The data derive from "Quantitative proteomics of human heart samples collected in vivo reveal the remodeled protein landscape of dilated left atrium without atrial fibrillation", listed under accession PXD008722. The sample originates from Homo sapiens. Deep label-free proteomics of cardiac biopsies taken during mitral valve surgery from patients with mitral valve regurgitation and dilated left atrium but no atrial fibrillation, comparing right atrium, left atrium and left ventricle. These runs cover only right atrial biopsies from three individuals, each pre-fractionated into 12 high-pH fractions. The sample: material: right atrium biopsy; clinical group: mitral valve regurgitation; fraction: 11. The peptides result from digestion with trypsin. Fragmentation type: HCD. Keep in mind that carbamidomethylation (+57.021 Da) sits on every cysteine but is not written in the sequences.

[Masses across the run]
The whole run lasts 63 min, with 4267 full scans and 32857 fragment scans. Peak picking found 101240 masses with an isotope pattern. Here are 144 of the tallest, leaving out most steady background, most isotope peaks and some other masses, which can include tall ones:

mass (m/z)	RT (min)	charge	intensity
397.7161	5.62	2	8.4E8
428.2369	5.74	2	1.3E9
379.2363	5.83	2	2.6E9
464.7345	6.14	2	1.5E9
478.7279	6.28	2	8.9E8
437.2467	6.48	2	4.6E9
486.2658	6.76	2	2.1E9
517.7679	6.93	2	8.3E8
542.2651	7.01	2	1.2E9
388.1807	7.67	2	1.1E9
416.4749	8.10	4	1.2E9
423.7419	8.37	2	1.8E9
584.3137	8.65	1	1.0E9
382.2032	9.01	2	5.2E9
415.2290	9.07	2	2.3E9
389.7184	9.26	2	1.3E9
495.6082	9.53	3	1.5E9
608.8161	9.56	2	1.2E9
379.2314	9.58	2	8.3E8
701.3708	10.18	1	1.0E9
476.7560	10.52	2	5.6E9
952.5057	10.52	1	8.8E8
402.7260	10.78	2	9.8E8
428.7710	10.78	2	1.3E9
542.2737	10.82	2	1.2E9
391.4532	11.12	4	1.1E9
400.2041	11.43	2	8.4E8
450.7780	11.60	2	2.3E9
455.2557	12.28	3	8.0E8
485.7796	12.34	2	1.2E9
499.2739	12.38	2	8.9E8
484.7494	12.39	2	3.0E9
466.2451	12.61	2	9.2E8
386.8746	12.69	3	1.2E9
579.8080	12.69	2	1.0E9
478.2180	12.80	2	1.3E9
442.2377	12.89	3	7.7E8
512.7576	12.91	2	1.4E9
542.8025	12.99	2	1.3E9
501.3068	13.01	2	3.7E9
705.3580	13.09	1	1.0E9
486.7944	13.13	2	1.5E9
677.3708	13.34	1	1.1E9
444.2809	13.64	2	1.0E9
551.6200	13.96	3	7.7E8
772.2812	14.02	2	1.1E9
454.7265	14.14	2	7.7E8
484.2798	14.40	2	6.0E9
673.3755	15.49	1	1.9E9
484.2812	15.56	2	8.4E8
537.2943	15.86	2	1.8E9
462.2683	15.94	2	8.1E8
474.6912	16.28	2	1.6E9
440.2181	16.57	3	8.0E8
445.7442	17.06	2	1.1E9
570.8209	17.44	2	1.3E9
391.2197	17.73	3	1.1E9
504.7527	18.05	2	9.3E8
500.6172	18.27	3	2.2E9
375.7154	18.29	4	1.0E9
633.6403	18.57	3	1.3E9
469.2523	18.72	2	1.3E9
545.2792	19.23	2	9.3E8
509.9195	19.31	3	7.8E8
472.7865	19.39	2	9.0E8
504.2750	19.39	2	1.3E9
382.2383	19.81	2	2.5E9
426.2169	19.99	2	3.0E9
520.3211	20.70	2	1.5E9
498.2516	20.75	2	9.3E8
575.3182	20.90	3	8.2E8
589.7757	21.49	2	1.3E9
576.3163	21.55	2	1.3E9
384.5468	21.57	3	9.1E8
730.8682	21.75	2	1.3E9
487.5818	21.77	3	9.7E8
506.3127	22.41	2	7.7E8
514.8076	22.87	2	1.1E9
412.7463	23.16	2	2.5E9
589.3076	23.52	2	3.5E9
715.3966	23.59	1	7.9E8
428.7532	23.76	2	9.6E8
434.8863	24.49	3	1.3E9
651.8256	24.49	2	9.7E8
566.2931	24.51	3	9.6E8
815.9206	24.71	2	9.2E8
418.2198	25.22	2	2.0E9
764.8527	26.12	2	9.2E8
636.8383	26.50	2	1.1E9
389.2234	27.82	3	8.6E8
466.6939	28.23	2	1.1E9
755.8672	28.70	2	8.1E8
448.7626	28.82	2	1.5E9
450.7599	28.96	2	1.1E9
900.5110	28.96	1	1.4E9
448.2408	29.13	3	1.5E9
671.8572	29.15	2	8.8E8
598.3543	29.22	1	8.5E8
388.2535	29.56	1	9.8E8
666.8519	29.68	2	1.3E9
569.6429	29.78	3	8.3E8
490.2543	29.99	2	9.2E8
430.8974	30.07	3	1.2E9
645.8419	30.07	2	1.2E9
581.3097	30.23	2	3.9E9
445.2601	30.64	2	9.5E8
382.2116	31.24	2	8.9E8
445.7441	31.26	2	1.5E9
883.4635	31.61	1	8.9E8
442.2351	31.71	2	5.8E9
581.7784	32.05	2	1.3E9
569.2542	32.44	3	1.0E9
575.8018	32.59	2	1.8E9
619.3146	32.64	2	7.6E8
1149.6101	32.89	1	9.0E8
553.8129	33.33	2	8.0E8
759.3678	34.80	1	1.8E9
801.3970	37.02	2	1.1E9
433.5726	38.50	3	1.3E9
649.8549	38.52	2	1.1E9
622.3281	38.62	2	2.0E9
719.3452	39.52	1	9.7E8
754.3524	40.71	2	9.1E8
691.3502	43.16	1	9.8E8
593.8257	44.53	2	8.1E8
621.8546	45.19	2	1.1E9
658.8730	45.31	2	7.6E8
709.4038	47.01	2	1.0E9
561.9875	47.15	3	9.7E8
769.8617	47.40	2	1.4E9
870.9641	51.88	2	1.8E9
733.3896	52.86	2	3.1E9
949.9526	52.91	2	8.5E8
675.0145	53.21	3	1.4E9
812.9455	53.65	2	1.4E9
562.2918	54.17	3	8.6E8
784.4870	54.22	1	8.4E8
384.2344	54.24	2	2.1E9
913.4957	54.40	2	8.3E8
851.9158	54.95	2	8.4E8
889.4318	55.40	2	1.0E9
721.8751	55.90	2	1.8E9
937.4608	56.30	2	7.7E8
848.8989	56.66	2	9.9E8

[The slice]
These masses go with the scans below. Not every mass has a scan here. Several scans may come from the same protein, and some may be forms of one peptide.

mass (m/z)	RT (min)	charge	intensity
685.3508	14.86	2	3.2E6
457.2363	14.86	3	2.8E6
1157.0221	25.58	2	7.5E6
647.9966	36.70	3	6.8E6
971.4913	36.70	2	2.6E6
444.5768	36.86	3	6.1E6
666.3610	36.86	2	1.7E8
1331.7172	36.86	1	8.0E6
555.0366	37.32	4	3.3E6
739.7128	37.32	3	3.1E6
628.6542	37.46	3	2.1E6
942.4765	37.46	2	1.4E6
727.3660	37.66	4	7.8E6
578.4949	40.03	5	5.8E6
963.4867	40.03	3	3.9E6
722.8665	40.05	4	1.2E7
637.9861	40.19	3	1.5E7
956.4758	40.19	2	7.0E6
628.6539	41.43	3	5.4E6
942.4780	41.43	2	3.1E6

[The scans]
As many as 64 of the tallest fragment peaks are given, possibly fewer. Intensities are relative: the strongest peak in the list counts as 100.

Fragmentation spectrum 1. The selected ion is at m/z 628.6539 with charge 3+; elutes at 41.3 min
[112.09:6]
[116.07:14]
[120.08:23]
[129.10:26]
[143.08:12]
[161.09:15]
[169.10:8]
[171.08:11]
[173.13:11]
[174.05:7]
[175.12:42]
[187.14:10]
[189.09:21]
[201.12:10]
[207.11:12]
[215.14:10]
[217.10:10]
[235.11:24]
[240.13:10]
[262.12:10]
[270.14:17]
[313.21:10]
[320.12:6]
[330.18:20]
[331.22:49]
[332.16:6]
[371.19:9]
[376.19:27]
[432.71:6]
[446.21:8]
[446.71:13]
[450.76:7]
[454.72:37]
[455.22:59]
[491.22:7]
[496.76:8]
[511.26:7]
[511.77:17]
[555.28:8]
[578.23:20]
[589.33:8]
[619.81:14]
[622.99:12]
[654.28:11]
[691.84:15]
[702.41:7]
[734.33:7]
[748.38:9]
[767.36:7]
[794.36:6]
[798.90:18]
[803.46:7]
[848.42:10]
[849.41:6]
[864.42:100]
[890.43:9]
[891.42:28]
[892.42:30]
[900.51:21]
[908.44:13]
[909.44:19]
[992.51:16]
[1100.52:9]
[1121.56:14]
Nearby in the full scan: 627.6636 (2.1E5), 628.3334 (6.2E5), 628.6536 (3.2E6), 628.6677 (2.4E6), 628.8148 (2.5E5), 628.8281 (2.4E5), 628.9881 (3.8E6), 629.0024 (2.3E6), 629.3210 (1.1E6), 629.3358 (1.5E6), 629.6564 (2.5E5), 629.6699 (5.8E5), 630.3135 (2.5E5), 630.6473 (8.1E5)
What it could be:
#1 STVTLAW[+3.9949]EKPLYDGGSR [0.90]
Source protein: Titin (TTN, Q8WZ42)
Peaks accounted for: imm R-NH3 at 112.09 | a2+ at 161.09 | b2-H2O+ at 171.08 | y1+ at 175.12 | b2+ at 189.09 | b3-H2O+ at 270.14 | b4-H2O+ at 371.19 | y4+ at 376.19 | y8++ at 432.71 | y5+ at 491.22 | y9++ at 496.76 | y6+ at 654.28 | y12++ at 691.84 | y13++ at 748.38 | y7+ at 767.36 | y14++ at 798.90 | y8+ at 864.42 | y9+ at 992.51 | y10+ at 1121.56

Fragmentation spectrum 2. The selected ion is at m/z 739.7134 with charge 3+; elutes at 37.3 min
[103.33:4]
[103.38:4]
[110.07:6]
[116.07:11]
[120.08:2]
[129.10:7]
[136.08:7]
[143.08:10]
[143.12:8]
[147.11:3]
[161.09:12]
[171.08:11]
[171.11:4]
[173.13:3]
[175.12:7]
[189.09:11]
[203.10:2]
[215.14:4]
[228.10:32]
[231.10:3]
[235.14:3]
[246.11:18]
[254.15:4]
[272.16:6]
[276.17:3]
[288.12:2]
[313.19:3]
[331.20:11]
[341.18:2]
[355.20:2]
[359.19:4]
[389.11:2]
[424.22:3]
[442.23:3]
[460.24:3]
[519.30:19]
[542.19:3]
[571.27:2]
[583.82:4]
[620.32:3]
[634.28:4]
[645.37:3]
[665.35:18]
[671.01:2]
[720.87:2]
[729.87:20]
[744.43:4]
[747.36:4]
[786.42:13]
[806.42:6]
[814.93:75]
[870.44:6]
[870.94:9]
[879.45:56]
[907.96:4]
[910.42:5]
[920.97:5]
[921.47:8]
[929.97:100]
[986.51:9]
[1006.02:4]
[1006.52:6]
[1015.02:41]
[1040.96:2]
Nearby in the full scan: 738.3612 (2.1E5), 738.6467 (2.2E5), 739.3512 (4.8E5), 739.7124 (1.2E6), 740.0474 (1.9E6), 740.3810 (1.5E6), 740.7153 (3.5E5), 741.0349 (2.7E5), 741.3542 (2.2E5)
What it could be:
#1 STGLTEGLEYEHRVTAINAR [0.99]
Source protein: Titin (TTN, Q8WZ42)
Peaks accounted for: imm H at 110.07 | imm Y at 136.08 | internal GL-CO at 143.12 | a2+ at 161.09 | b2-H2O+ at 171.08 | internal GL at 171.11 | y1+ at 175.12 | b2+ at 189.09 | internal TE-CO at 203.10 | internal LT at 215.14 | b3-H2O+ at 228.10 | internal TE at 231.10 | b3+ at 246.11 | internal TGL-H2O at 254.15 | internal TGL at 272.16 | internal TEG at 288.12 | a4+ at 331.20 | b4-H2O+ at 341.18 | b4+ at 359.19 | b5-H2O+ at 442.23 | b5+ at 460.24 | y9++ at 519.30 | b6-H2O+ at 571.27 | y10++ at 583.82 | y6+ at 645.37 | y11++ at 665.35 | y12-H2O++ at 720.87 | y12++ at 729.87 | y7+ at 744.43 | y13++ at 786.42 | y14-NH3++ at 806.42 | y14++ at 814.93 | y15-H2O++ at 870.44 | y15-NH3++ at 870.94 | y15++ at 879.45 | y16-NH3++ at 921.47 | y16++ at 929.97 | y17++ at 986.51 | y18-H2O++ at 1006.02 | y18-NH3++ at 1006.52 | y18++ at 1015.02

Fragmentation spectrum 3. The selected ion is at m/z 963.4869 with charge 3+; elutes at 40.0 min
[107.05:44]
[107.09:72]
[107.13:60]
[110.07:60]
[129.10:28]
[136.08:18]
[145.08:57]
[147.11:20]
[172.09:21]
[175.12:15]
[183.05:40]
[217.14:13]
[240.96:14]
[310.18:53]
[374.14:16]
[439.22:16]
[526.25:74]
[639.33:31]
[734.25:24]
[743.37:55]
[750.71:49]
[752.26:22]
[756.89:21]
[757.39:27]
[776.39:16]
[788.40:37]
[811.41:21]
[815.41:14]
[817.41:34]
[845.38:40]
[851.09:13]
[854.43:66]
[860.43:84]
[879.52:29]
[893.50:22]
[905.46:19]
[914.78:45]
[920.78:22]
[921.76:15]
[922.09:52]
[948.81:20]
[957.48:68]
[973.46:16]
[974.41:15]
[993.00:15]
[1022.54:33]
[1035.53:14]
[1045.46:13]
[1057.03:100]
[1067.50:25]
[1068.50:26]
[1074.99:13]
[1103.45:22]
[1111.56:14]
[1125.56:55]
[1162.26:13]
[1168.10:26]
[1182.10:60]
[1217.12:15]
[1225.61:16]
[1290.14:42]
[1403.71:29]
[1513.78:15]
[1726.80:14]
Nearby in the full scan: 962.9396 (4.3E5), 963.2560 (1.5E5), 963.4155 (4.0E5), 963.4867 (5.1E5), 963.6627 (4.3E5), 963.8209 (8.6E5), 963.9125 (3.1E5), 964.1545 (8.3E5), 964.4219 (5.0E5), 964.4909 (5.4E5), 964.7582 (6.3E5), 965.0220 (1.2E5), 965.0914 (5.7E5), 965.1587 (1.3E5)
What it could be:
#1 IMAEREDEELLRPVTTTQHLSEYK [0.90]
Source protein: Titin (TTN, Q8WZ42)
Peaks accounted for: imm H at 110.07 | y1-H2O+ at 129.10 | imm Y at 136.08 | y1+ at 147.11 | a2+ at 217.14 | y2+ at 310.18 | y3+ at 439.22 | y4+ at 526.25 | y5+ at 639.33 | b12++ at 743.37 | y6+ at 776.39 | b7+ at 845.38 | y15++ at 893.50 | parent-H2O+++ at 957.48 | b17++ at 993.00 | y17++ at 1022.54 | b18++ at 1057.03 | b19++ at 1125.56 | b20++ at 1182.10 | b21++ at 1225.61 | b22++ at 1290.14 | y12+ at 1403.71

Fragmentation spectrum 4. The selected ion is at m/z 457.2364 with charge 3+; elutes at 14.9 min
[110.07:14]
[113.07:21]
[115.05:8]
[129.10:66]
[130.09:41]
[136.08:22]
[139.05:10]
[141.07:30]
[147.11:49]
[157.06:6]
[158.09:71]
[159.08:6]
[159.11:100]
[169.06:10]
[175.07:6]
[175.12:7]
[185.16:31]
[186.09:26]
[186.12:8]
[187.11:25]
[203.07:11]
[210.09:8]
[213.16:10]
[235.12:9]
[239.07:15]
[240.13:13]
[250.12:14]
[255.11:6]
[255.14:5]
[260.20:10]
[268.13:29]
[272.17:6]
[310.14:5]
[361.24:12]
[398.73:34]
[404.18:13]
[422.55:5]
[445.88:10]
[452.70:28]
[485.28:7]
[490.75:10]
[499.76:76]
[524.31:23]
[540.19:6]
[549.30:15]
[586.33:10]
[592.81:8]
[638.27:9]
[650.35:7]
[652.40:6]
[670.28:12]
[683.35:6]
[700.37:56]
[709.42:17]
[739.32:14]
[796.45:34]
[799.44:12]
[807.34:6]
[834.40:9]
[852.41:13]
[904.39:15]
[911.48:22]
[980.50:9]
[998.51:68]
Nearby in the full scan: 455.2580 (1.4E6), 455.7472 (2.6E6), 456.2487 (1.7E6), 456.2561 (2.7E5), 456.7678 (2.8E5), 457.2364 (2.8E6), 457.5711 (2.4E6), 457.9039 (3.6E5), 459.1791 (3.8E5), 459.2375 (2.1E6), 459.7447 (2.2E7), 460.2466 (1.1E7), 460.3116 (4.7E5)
What it could be:
#1 NASVSDSGKYTIK [0.99]
Source protein: Titin (TTN, Q8WZ42)
Peaks accounted for: y1-H2O+ at 129.10 | y1-NH3+ at 130.09 | imm Y at 136.08 | internal AS-H2O at 141.07 | y1+ at 147.11 | a2+ at 158.09 | internal AS at 159.08 | internal SV-CO at 159.11 | b2-NH3+ at 169.06 | internal SD-CO at 175.07 | b2+ at 186.09 | internal GK at 186.12 | internal SV at 187.11 | internal SD at 203.07 | b3-H2O+ at 255.11 | y2+ at 260.20 | y3+ at 361.24 | y7++ at 398.73 | y9-H2O++ at 490.75 | y9++ at 499.76 | y4+ at 524.31 | y10++ at 549.30 | y11++ at 592.81 | y5+ at 652.40 | y6+ at 709.42 | y7+ at 796.45 | y8+ at 911.48 | y9-H2O+ at 980.50 | y9+ at 998.51

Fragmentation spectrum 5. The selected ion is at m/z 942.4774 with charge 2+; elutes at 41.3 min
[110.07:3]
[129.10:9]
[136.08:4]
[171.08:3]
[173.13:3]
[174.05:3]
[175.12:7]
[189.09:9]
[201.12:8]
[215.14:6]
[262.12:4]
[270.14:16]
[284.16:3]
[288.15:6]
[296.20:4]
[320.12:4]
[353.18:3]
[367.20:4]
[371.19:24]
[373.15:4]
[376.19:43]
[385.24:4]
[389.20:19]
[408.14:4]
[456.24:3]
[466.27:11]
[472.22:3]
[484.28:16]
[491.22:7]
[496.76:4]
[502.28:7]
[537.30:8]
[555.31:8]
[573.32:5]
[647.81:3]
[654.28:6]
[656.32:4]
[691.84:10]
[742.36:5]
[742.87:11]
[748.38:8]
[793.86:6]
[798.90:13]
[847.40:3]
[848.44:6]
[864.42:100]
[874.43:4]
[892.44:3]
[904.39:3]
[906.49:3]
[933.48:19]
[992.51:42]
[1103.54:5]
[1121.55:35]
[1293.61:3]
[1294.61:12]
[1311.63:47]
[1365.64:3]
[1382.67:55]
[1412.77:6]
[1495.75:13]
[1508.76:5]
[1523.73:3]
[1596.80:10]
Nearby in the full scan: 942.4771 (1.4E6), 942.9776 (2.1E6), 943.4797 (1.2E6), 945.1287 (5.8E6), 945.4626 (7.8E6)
Same neutral mass as scan 1, at another charge and at about the same time. Recurring here: that scan's y6+, y8+, y9+, y9++, y10+, y12++, y13++ and y14++.
What it could be:
#1 STVTLAW[+3.9949]EKPLYDGGSR [0.90]
Source protein: Titin (TTN, Q8WZ42)
Peaks accounted for: imm Y at 136.08 | b2-H2O+ at 171.08 | internal TV-CO at 173.13 | y1+ at 175.12 | b2+ at 189.09 | internal TV at 201.12 | internal TL at 215.14 | internal AW[+3.9949] at 262.12 | b3-H2O+ at 270.14 | b3+ at 288.15 | internal W[+3.9949]E at 320.12 | b4-H2O+ at 371.19 | y4+ at 376.19 | internal VTLA at 385.24 | b4+ at 389.20 | b5-H2O+ at 484.28 | y5+ at 491.22 | y9++ at 496.76 | b5+ at 502.28 | b6-H2O+ at 555.31 | b6+ at 573.32 | y11-NH3++ at 647.81 | y6+ at 654.28 | y11++ at 656.32 | y12++ at 691.84 | y13++ at 748.38 | y14++ at 798.90 | y8-NH3+ at 847.40 | y15++ at 848.44 | y8+ at 864.42 | b8-H2O+ at 874.43 | b8+ at 892.44 | y9+ at 992.51 | y10-H2O+ at 1103.54 | y10+ at 1121.55 | y11-H2O+ at 1293.61 | y11-NH3+ at 1294.61 | y11+ at 1311.63 | y12-NH3+ at 1365.64 | y12+ at 1382.67 | y13+ at 1495.75 | b13+ at 1508.76 | y14+ at 1596.80

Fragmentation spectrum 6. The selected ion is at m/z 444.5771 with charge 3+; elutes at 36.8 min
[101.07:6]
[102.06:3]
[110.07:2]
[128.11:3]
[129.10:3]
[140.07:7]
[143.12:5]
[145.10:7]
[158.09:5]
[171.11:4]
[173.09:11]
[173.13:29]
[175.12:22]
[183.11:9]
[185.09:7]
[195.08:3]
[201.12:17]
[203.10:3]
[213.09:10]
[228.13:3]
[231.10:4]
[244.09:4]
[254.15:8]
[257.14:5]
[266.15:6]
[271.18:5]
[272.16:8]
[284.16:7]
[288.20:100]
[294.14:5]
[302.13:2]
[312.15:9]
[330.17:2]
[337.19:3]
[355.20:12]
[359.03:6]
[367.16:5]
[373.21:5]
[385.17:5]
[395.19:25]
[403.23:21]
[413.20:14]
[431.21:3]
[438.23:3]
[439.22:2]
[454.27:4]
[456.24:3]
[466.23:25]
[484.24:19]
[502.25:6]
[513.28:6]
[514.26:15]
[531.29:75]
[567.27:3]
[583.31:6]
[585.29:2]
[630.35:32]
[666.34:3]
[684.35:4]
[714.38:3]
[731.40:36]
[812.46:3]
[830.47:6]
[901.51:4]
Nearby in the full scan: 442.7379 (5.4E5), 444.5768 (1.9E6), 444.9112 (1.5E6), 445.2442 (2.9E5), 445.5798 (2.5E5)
What it could be:
#1 ETVTAVTVQDLR [0.99]
Source protein: Titin (TTN, Q8WZ42)
Peaks accounted for: imm Q at 101.07 | a1+ at 102.06 | internal AV-CO at 143.12 | internal TA-CO at 145.10 | y1-NH3+ at 158.09 | internal AV at 171.11 | internal TA at 173.09 | internal TV-CO at 173.13 | y1+ at 175.12 | internal TV-H2O at 183.11 | internal TV at 201.12 | a2+ at 203.10 | b2-H2O+ at 213.09 | internal VQ at 228.13 | b2+ at 231.10 | internal QD at 244.09 | internal VTA-H2O at 254.15 | y4-H2O++ at 257.14 | y4++ at 266.15 | y2-NH3+ at 271.18 | internal VTA at 272.16 | y2+ at 288.20 | b3-H2O+ at 312.15 | b3+ at 330.17 | internal TVTA at 373.21 | y3+ at 403.23 | b4-H2O+ at 413.20 | b4+ at 431.21 | internal VQDL at 456.24 | b5-H2O+ at 484.24 | b5+ at 502.25 | y4-H2O+ at 513.28 | y4-NH3+ at 514.26 | y4+ at 531.29 | b6-H2O+ at 583.31 | y5+ at 630.35 | b7-H2O+ at 684.35 | y6-NH3+ at 714.38 | y6+ at 731.40 | y7-H2O+ at 812.46 | y7+ at 830.47 | y8+ at 901.51

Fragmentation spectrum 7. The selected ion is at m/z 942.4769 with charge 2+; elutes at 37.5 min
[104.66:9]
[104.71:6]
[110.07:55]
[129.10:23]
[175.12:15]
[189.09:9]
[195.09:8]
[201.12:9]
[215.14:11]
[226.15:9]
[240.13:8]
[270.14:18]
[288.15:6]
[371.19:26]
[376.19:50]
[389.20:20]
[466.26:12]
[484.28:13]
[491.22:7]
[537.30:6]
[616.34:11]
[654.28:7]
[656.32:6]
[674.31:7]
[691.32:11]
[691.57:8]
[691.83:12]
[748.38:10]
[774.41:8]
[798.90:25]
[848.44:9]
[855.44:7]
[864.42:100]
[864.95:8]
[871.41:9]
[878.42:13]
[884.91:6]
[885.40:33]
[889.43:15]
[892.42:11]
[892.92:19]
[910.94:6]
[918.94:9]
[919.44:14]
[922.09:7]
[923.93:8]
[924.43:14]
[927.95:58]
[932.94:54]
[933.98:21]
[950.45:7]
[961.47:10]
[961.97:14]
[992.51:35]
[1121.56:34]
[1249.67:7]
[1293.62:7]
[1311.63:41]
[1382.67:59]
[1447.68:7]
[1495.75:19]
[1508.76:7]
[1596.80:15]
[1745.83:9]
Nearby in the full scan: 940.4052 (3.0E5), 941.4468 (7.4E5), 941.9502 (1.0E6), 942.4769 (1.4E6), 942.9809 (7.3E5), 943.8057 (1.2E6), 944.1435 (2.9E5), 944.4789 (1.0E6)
Same neutral mass as scan 1, in a different charge state, but 4 min earlier. The peaks in common include scan 1's y5+, y6+, y8+, y9+, y10+, y12++, y13++ and y14++.
What it could be:
#1 STVTLAW[+3.9949]EKPLYDGGSR [0.90]
Source protein: Titin (TTN, Q8WZ42)
Peaks accounted for: y1+ at 175.12 | b2+ at 189.09 | internal TV at 201.12 | internal TL at 215.14 | internal KP at 226.15 | b3-H2O+ at 270.14 | b3+ at 288.15 | b4-H2O+ at 371.19 | y4+ at 376.19 | b4+ at 389.20 | b5-H2O+ at 484.28 | y5+ at 491.22 | y6+ at 654.28 | y11++ at 656.32 | y12++ at 691.83 | y13++ at 748.38 | y14++ at 798.90 | y15++ at 848.44 | y8+ at 864.42 | y9+ at 992.51 | y10+ at 1121.56 | y11-H2O+ at 1293.62 | y11+ at 1311.63 | y12+ at 1382.67 | y13+ at 1495.75 | b13+ at 1508.76 | y14+ at 1596.80

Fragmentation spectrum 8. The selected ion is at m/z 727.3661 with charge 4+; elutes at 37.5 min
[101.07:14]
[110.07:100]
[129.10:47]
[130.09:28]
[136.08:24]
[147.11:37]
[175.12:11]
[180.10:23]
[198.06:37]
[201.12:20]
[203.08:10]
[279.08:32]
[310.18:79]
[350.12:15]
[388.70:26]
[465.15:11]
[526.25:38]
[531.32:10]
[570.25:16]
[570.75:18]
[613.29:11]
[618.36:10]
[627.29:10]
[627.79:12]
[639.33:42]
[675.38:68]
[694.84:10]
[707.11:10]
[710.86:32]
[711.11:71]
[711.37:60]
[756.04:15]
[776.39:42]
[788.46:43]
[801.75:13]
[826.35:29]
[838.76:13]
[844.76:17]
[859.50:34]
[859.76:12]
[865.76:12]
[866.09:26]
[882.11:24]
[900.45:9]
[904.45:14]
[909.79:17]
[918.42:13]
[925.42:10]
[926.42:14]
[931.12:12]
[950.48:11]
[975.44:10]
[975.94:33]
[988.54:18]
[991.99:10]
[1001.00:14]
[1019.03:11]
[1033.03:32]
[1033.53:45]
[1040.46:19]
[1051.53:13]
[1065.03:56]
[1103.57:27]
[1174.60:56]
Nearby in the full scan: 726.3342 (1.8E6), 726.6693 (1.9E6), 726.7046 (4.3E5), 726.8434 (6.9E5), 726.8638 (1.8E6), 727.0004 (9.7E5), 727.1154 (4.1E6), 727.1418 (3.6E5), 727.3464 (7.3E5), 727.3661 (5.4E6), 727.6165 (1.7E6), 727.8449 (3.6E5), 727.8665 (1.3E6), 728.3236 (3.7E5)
What it could be:
#1 IM[+15.9949]AEREDEELLRPVTTTQHLSEYK isolated at M+2 [0.85]
Source protein: Titin (TTN, Q8WZ42)
Peaks accounted for: imm Q at 101.07 | imm H at 110.07 | y1-H2O+ at 129.10 | y1-NH3+ at 130.09 | imm Y at 136.08 | y1+ at 147.11 | y2+ at 310.18 | y6++ at 388.70 | y4+ at 526.25 | y5+ at 639.33 | parent-CH4SO++++ at 710.86 | parent-CH4SO++++ isotope at 711.11 | parent-CH4SO++++ 2nd isotope at 711.37 | b19+++ at 756.04 | y6+ at 776.39 | b22+++ at 865.76 | b22+++ isotope at 866.09 | y22+++ at 882.11 | y7+ at 904.45 | b8-CH4SO+ at 926.42 | y23+++ at 931.12 | b16++ at 950.48 | b17-H2O++ at 991.99 | b17++ at 1001.00 | b18++ at 1065.03

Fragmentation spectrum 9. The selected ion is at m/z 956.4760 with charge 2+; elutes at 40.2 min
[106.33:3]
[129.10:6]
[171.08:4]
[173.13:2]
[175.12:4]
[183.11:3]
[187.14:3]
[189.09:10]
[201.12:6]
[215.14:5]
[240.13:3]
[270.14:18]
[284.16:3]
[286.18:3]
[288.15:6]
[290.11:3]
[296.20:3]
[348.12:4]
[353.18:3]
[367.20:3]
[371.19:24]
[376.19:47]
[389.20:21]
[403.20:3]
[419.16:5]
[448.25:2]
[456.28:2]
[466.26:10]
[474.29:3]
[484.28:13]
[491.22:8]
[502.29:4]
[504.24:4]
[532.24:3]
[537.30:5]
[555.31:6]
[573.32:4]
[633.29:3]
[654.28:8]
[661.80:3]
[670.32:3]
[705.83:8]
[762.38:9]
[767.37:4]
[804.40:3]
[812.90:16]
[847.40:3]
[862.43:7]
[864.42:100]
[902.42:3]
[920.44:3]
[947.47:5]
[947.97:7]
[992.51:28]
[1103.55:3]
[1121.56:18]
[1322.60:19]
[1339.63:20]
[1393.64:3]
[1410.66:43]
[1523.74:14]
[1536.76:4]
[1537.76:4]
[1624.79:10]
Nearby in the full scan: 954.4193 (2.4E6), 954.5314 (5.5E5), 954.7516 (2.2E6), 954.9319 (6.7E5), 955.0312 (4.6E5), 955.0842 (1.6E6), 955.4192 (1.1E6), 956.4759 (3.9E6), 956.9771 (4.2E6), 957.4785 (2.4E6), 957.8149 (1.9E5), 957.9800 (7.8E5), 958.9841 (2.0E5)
Against scan 5, this peptide measures about 28.00 Da heavier. Shared peaks include scan 5's b6+, y1+, y4+, y5+, y6+, y8+, y9+ and y10+. Shifted by that mass, divided by the ion's charge: scan 5's b8+ to 920.44, b13+ to 1536.76, y11+ to 1339.63, y11++ to 670.32, y12+ to 1410.66.
What it could be:
#1 STVTLAW[+31.9898]EKPLYDGGSR [0.90]
Source protein: Titin (TTN, Q8WZ42)
Peaks accounted for: b2-H2O+ at 171.08 | internal TV-CO at 173.13 | y1+ at 175.12 | internal TV-H2O at 183.11 | internal TL-CO at 187.14 | b2+ at 189.09 | internal TV at 201.12 | internal TL at 215.14 | b3-H2O+ at 270.14 | internal TLA at 286.18 | b3+ at 288.15 | internal AW[+31.9898] at 290.11 | internal W[+31.9898]E at 348.12 | b4-H2O+ at 371.19 | y4+ at 376.19 | b4+ at 389.20 | internal LAW[+31.9898] at 403.20 | internal AW[+31.9898]E at 419.16 | a5+ at 474.29 | b5-H2O+ at 484.28 | y5+ at 491.22 | b5+ at 502.29 | internal TLAW[+31.9898] at 504.24 | internal LAW[+31.9898]E at 532.24 | b6-H2O+ at 555.31 | b6+ at 573.32 | y6+ at 654.28 | y11-NH3++ at 661.80 | y11++ at 670.32 | y12++ at 705.83 | y13++ at 762.38 | y7+ at 767.37 | y14++ at 812.90 | y8-NH3+ at 847.40 | y15++ at 862.43 | y8+ at 864.42 | b8-H2O+ at 902.42 | b8+ at 920.44 | parent-H2O++ at 947.47 | parent-H2O++ isotope at 947.97 | y9+ at 992.51 | y10-H2O+ at 1103.55 | y10+ at 1121.56 | y11-NH3+ at 1322.60 | y11+ at 1339.63 | y12-NH3+ at 1393.64 | y12+ at 1410.66 | y13+ at 1523.74 | b13+ at 1536.76 | b13+ isotope at 1537.76 | y14+ at 1624.79

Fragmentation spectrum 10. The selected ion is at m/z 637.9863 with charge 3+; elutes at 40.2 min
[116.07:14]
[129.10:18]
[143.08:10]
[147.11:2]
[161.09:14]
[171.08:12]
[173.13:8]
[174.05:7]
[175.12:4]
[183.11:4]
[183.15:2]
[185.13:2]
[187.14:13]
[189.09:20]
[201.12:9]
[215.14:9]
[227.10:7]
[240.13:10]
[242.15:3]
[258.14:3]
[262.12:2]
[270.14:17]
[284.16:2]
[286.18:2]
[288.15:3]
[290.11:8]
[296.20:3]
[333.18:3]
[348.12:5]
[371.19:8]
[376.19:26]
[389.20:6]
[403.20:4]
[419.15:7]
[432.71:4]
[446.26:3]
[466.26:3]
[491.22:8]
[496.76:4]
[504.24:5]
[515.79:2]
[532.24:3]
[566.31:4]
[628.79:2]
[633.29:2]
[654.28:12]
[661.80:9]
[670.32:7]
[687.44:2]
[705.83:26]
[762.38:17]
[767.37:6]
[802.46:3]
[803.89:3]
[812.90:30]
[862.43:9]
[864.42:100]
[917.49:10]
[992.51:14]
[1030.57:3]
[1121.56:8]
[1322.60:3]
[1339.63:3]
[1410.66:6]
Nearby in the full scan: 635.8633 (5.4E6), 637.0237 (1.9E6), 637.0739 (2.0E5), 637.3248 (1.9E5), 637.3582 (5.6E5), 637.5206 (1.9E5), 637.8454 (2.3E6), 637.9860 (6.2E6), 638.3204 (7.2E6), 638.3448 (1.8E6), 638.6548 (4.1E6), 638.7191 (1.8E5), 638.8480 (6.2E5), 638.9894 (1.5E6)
The same neutral mass as scan 9, in a different charge state and at about the same time. Shared peaks include that scan's y10+, y11+, y11++, y12+, y12++, y13++, y14++ and y15++.
What it could be:
#1 STVTLAW[+31.9898]EKPLYDGGSR [0.90]
Source protein: Titin (TTN, Q8WZ42)
Peaks accounted for: a2+ at 161.09 | b2-H2O+ at 171.08 | internal TV-CO at 173.13 | y1+ at 175.12 | internal TV-H2O at 183.11 | internal LA at 185.13 | internal TL-CO at 187.14 | b2+ at 189.09 | internal TV at 201.12 | internal TL at 215.14 | internal EK-H2O at 240.13 | internal EK at 258.14 | internal AW[+31.9898]-CO at 262.12 | b3-H2O+ at 270.14 | internal TLA at 286.18 | b3+ at 288.15 | internal AW[+31.9898] at 290.11 | internal W[+31.9898]E at 348.12 | b4-H2O+ at 371.19 | y4+ at 376.19 | b4+ at 389.20 | internal LAW[+31.9898] at 403.20 | internal AW[+31.9898]E at 419.15 | y8++ at 432.71 | y5+ at 491.22 | y9++ at 496.76 | internal TLAW[+31.9898] at 504.24 | internal LAW[+31.9898]E at 532.24 | y6+ at 654.28 | y11-NH3++ at 661.80 | y11++ at 670.32 | y12++ at 705.83 | y13++ at 762.38 | y7+ at 767.37 | y14-H2O++ at 803.89 | y14++ at 812.90 | y15++ at 862.43 | y8+ at 864.42 | y9+ at 992.51 | y10+ at 1121.56 | y11-NH3+ at 1322.60 | y11+ at 1339.63 | y12+ at 1410.66

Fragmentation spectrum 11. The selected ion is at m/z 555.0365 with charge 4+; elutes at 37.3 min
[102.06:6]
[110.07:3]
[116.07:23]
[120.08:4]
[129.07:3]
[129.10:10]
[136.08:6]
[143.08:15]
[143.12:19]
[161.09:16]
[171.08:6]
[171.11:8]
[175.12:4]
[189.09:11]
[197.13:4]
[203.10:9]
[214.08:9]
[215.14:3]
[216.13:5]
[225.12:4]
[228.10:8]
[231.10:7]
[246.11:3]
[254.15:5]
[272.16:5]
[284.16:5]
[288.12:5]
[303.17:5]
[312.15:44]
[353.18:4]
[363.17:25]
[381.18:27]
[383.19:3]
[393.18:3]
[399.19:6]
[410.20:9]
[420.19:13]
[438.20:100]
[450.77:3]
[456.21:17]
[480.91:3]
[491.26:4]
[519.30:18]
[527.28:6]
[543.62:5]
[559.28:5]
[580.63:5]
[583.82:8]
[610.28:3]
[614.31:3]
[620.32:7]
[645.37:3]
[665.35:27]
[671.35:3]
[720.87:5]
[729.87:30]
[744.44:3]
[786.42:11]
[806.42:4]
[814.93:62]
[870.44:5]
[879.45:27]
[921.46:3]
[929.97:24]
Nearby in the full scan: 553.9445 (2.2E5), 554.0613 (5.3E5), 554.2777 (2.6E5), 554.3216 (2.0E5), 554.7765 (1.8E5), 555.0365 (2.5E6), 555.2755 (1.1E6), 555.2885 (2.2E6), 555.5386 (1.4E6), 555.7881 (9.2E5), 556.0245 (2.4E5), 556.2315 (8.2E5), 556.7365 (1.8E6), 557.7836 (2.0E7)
The same neutral mass as scan 2, in a different charge state and at about the same time. The peaks in common include scan 2's y9++, y10++, y11++, y12++, y13++, y14++, y15++ and y16++.
What it could be:
#1 STGLTEGLEYEHRVTAINAR [0.99]
Source protein: Titin (TTN, Q8WZ42)
Peaks accounted for: imm E at 102.06 | imm H at 110.07 | imm Y at 136.08 | internal GL-CO at 143.12 | a2+ at 161.09 | b2-H2O+ at 171.08 | internal GL at 171.11 | y1+ at 175.12 | b2+ at 189.09 | internal LT-H2O at 197.13 | internal TE-CO at 203.10 | internal LT at 215.14 | b3-H2O+ at 228.10 | internal TE at 231.10 | b3+ at 246.11 | internal TGL-H2O at 254.15 | internal TGL at 272.16 | internal TEG at 288.12 | y8++ at 450.77 | y9++ at 519.30 | y14+++ at 543.62 | y10++ at 583.82 | y16+++ at 620.32 | y6+ at 645.37 | y11++ at 665.35 | y12-H2O++ at 720.87 | y12++ at 729.87 | y7+ at 744.44 | y13++ at 786.42 | y14-NH3++ at 806.42 | y14++ at 814.93 | y15-H2O++ at 870.44 | y15++ at 879.45 | y16-NH3++ at 921.46 | y16++ at 929.97

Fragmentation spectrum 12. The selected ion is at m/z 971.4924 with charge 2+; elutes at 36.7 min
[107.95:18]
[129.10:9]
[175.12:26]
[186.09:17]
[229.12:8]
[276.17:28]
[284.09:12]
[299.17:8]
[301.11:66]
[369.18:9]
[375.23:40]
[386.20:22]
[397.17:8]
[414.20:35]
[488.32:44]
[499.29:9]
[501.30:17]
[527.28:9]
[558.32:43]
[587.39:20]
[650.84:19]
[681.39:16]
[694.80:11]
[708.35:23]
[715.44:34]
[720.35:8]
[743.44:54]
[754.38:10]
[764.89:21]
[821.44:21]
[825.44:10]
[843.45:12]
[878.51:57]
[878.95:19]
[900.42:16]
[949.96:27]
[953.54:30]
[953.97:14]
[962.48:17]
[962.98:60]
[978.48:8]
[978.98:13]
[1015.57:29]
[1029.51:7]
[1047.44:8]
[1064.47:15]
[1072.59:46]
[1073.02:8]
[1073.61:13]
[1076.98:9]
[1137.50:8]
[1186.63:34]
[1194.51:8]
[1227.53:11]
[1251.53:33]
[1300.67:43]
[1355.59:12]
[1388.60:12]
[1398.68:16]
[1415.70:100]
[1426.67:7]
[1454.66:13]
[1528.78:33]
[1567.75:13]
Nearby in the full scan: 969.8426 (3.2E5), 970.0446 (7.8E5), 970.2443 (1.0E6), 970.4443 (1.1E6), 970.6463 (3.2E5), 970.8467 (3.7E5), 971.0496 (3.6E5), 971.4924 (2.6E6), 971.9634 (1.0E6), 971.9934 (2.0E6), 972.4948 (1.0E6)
What it could be:
#1 GQDLIDNNGHYQVIVTR [0.99]
Source protein: Titin (TTN, Q8WZ42)
Peaks accounted for: y1+ at 175.12 | b2+ at 186.09 | internal DL at 229.12 | y2+ at 276.17 | b3-NH3+ at 284.09 | b3+ at 301.11 | y3+ at 375.23 | a4+ at 386.20 | b4-NH3+ at 397.17 | b4+ at 414.20 | y4+ at 488.32 | y8-H2O++ at 499.29 | b5+ at 527.28 | y5+ at 587.39 | y11++ at 650.84 | y12++ at 708.35 | y6+ at 715.44 | y13++ at 764.89 | y14++ at 821.44 | y7+ at 878.51 | y15++ at 878.95 | parent-H2O++ at 962.48 | parent-NH3++ at 962.98 | y8+ at 1015.57 | b10-NH3+ at 1047.44 | b10+ at 1064.47 | y9+ at 1072.59 | y10+ at 1186.63 | b11+ at 1227.53 | y11+ at 1300.67 | b12+ at 1355.59 | y12-NH3+ at 1398.68 | y12+ at 1415.70 | a13+ at 1426.67 | b13+ at 1454.66 | y13+ at 1528.78 | b14+ at 1567.75

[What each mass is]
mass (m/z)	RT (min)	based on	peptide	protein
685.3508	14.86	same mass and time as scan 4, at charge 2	NASVSDSGKYTIK	TTN
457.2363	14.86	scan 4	NASVSDSGKYTIK	TTN
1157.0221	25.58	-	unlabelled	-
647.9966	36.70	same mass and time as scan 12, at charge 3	GQDLIDNNGHYQVIVTR	TTN
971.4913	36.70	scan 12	GQDLIDNNGHYQVIVTR	TTN
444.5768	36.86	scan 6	ETVTAVTVQDLR	TTN
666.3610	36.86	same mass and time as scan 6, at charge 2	ETVTAVTVQDLR	TTN
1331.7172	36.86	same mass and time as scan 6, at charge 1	ETVTAVTVQDLR	TTN
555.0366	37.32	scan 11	STGLTEGLEYEHRVTAINAR	TTN
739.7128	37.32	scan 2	STGLTEGLEYEHRVTAINAR	TTN
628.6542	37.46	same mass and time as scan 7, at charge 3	STVTLAW[+3.9949]EKPLYDGGSR	TTN
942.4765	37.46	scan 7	STVTLAW[+3.9949]EKPLYDGGSR	TTN
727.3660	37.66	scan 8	IM[+15.9949]AEREDEELLRPVTTTQHLSEYK isolated at M+2	TTN
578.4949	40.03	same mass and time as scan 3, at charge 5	IMAEREDEELLRPVTTTQHLSEYK	TTN
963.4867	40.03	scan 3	IMAEREDEELLRPVTTTQHLSEYK	TTN
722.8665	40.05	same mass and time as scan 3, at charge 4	IMAEREDEELLRPVTTTQHLSEYK	TTN
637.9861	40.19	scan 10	STVTLAW[+31.9898]EKPLYDGGSR	TTN
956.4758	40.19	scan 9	STVTLAW[+31.9898]EKPLYDGGSR	TTN
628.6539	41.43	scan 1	STVTLAW[+3.9949]EKPLYDGGSR	TTN
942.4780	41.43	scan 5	STVTLAW[+3.9949]EKPLYDGGSR	TTN

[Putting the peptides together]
- Scans 1, 2, 3, 4, 5, 6, 7, 8, 9, 10, 11 and 12: 6 peptides of Titin (TTN, Q8WZ42). These scans cover residues 30576-30592, 30649-30660, 30920-30939, 31991-32007, 33123-33146 and 34122-34134 of its 34350 residues.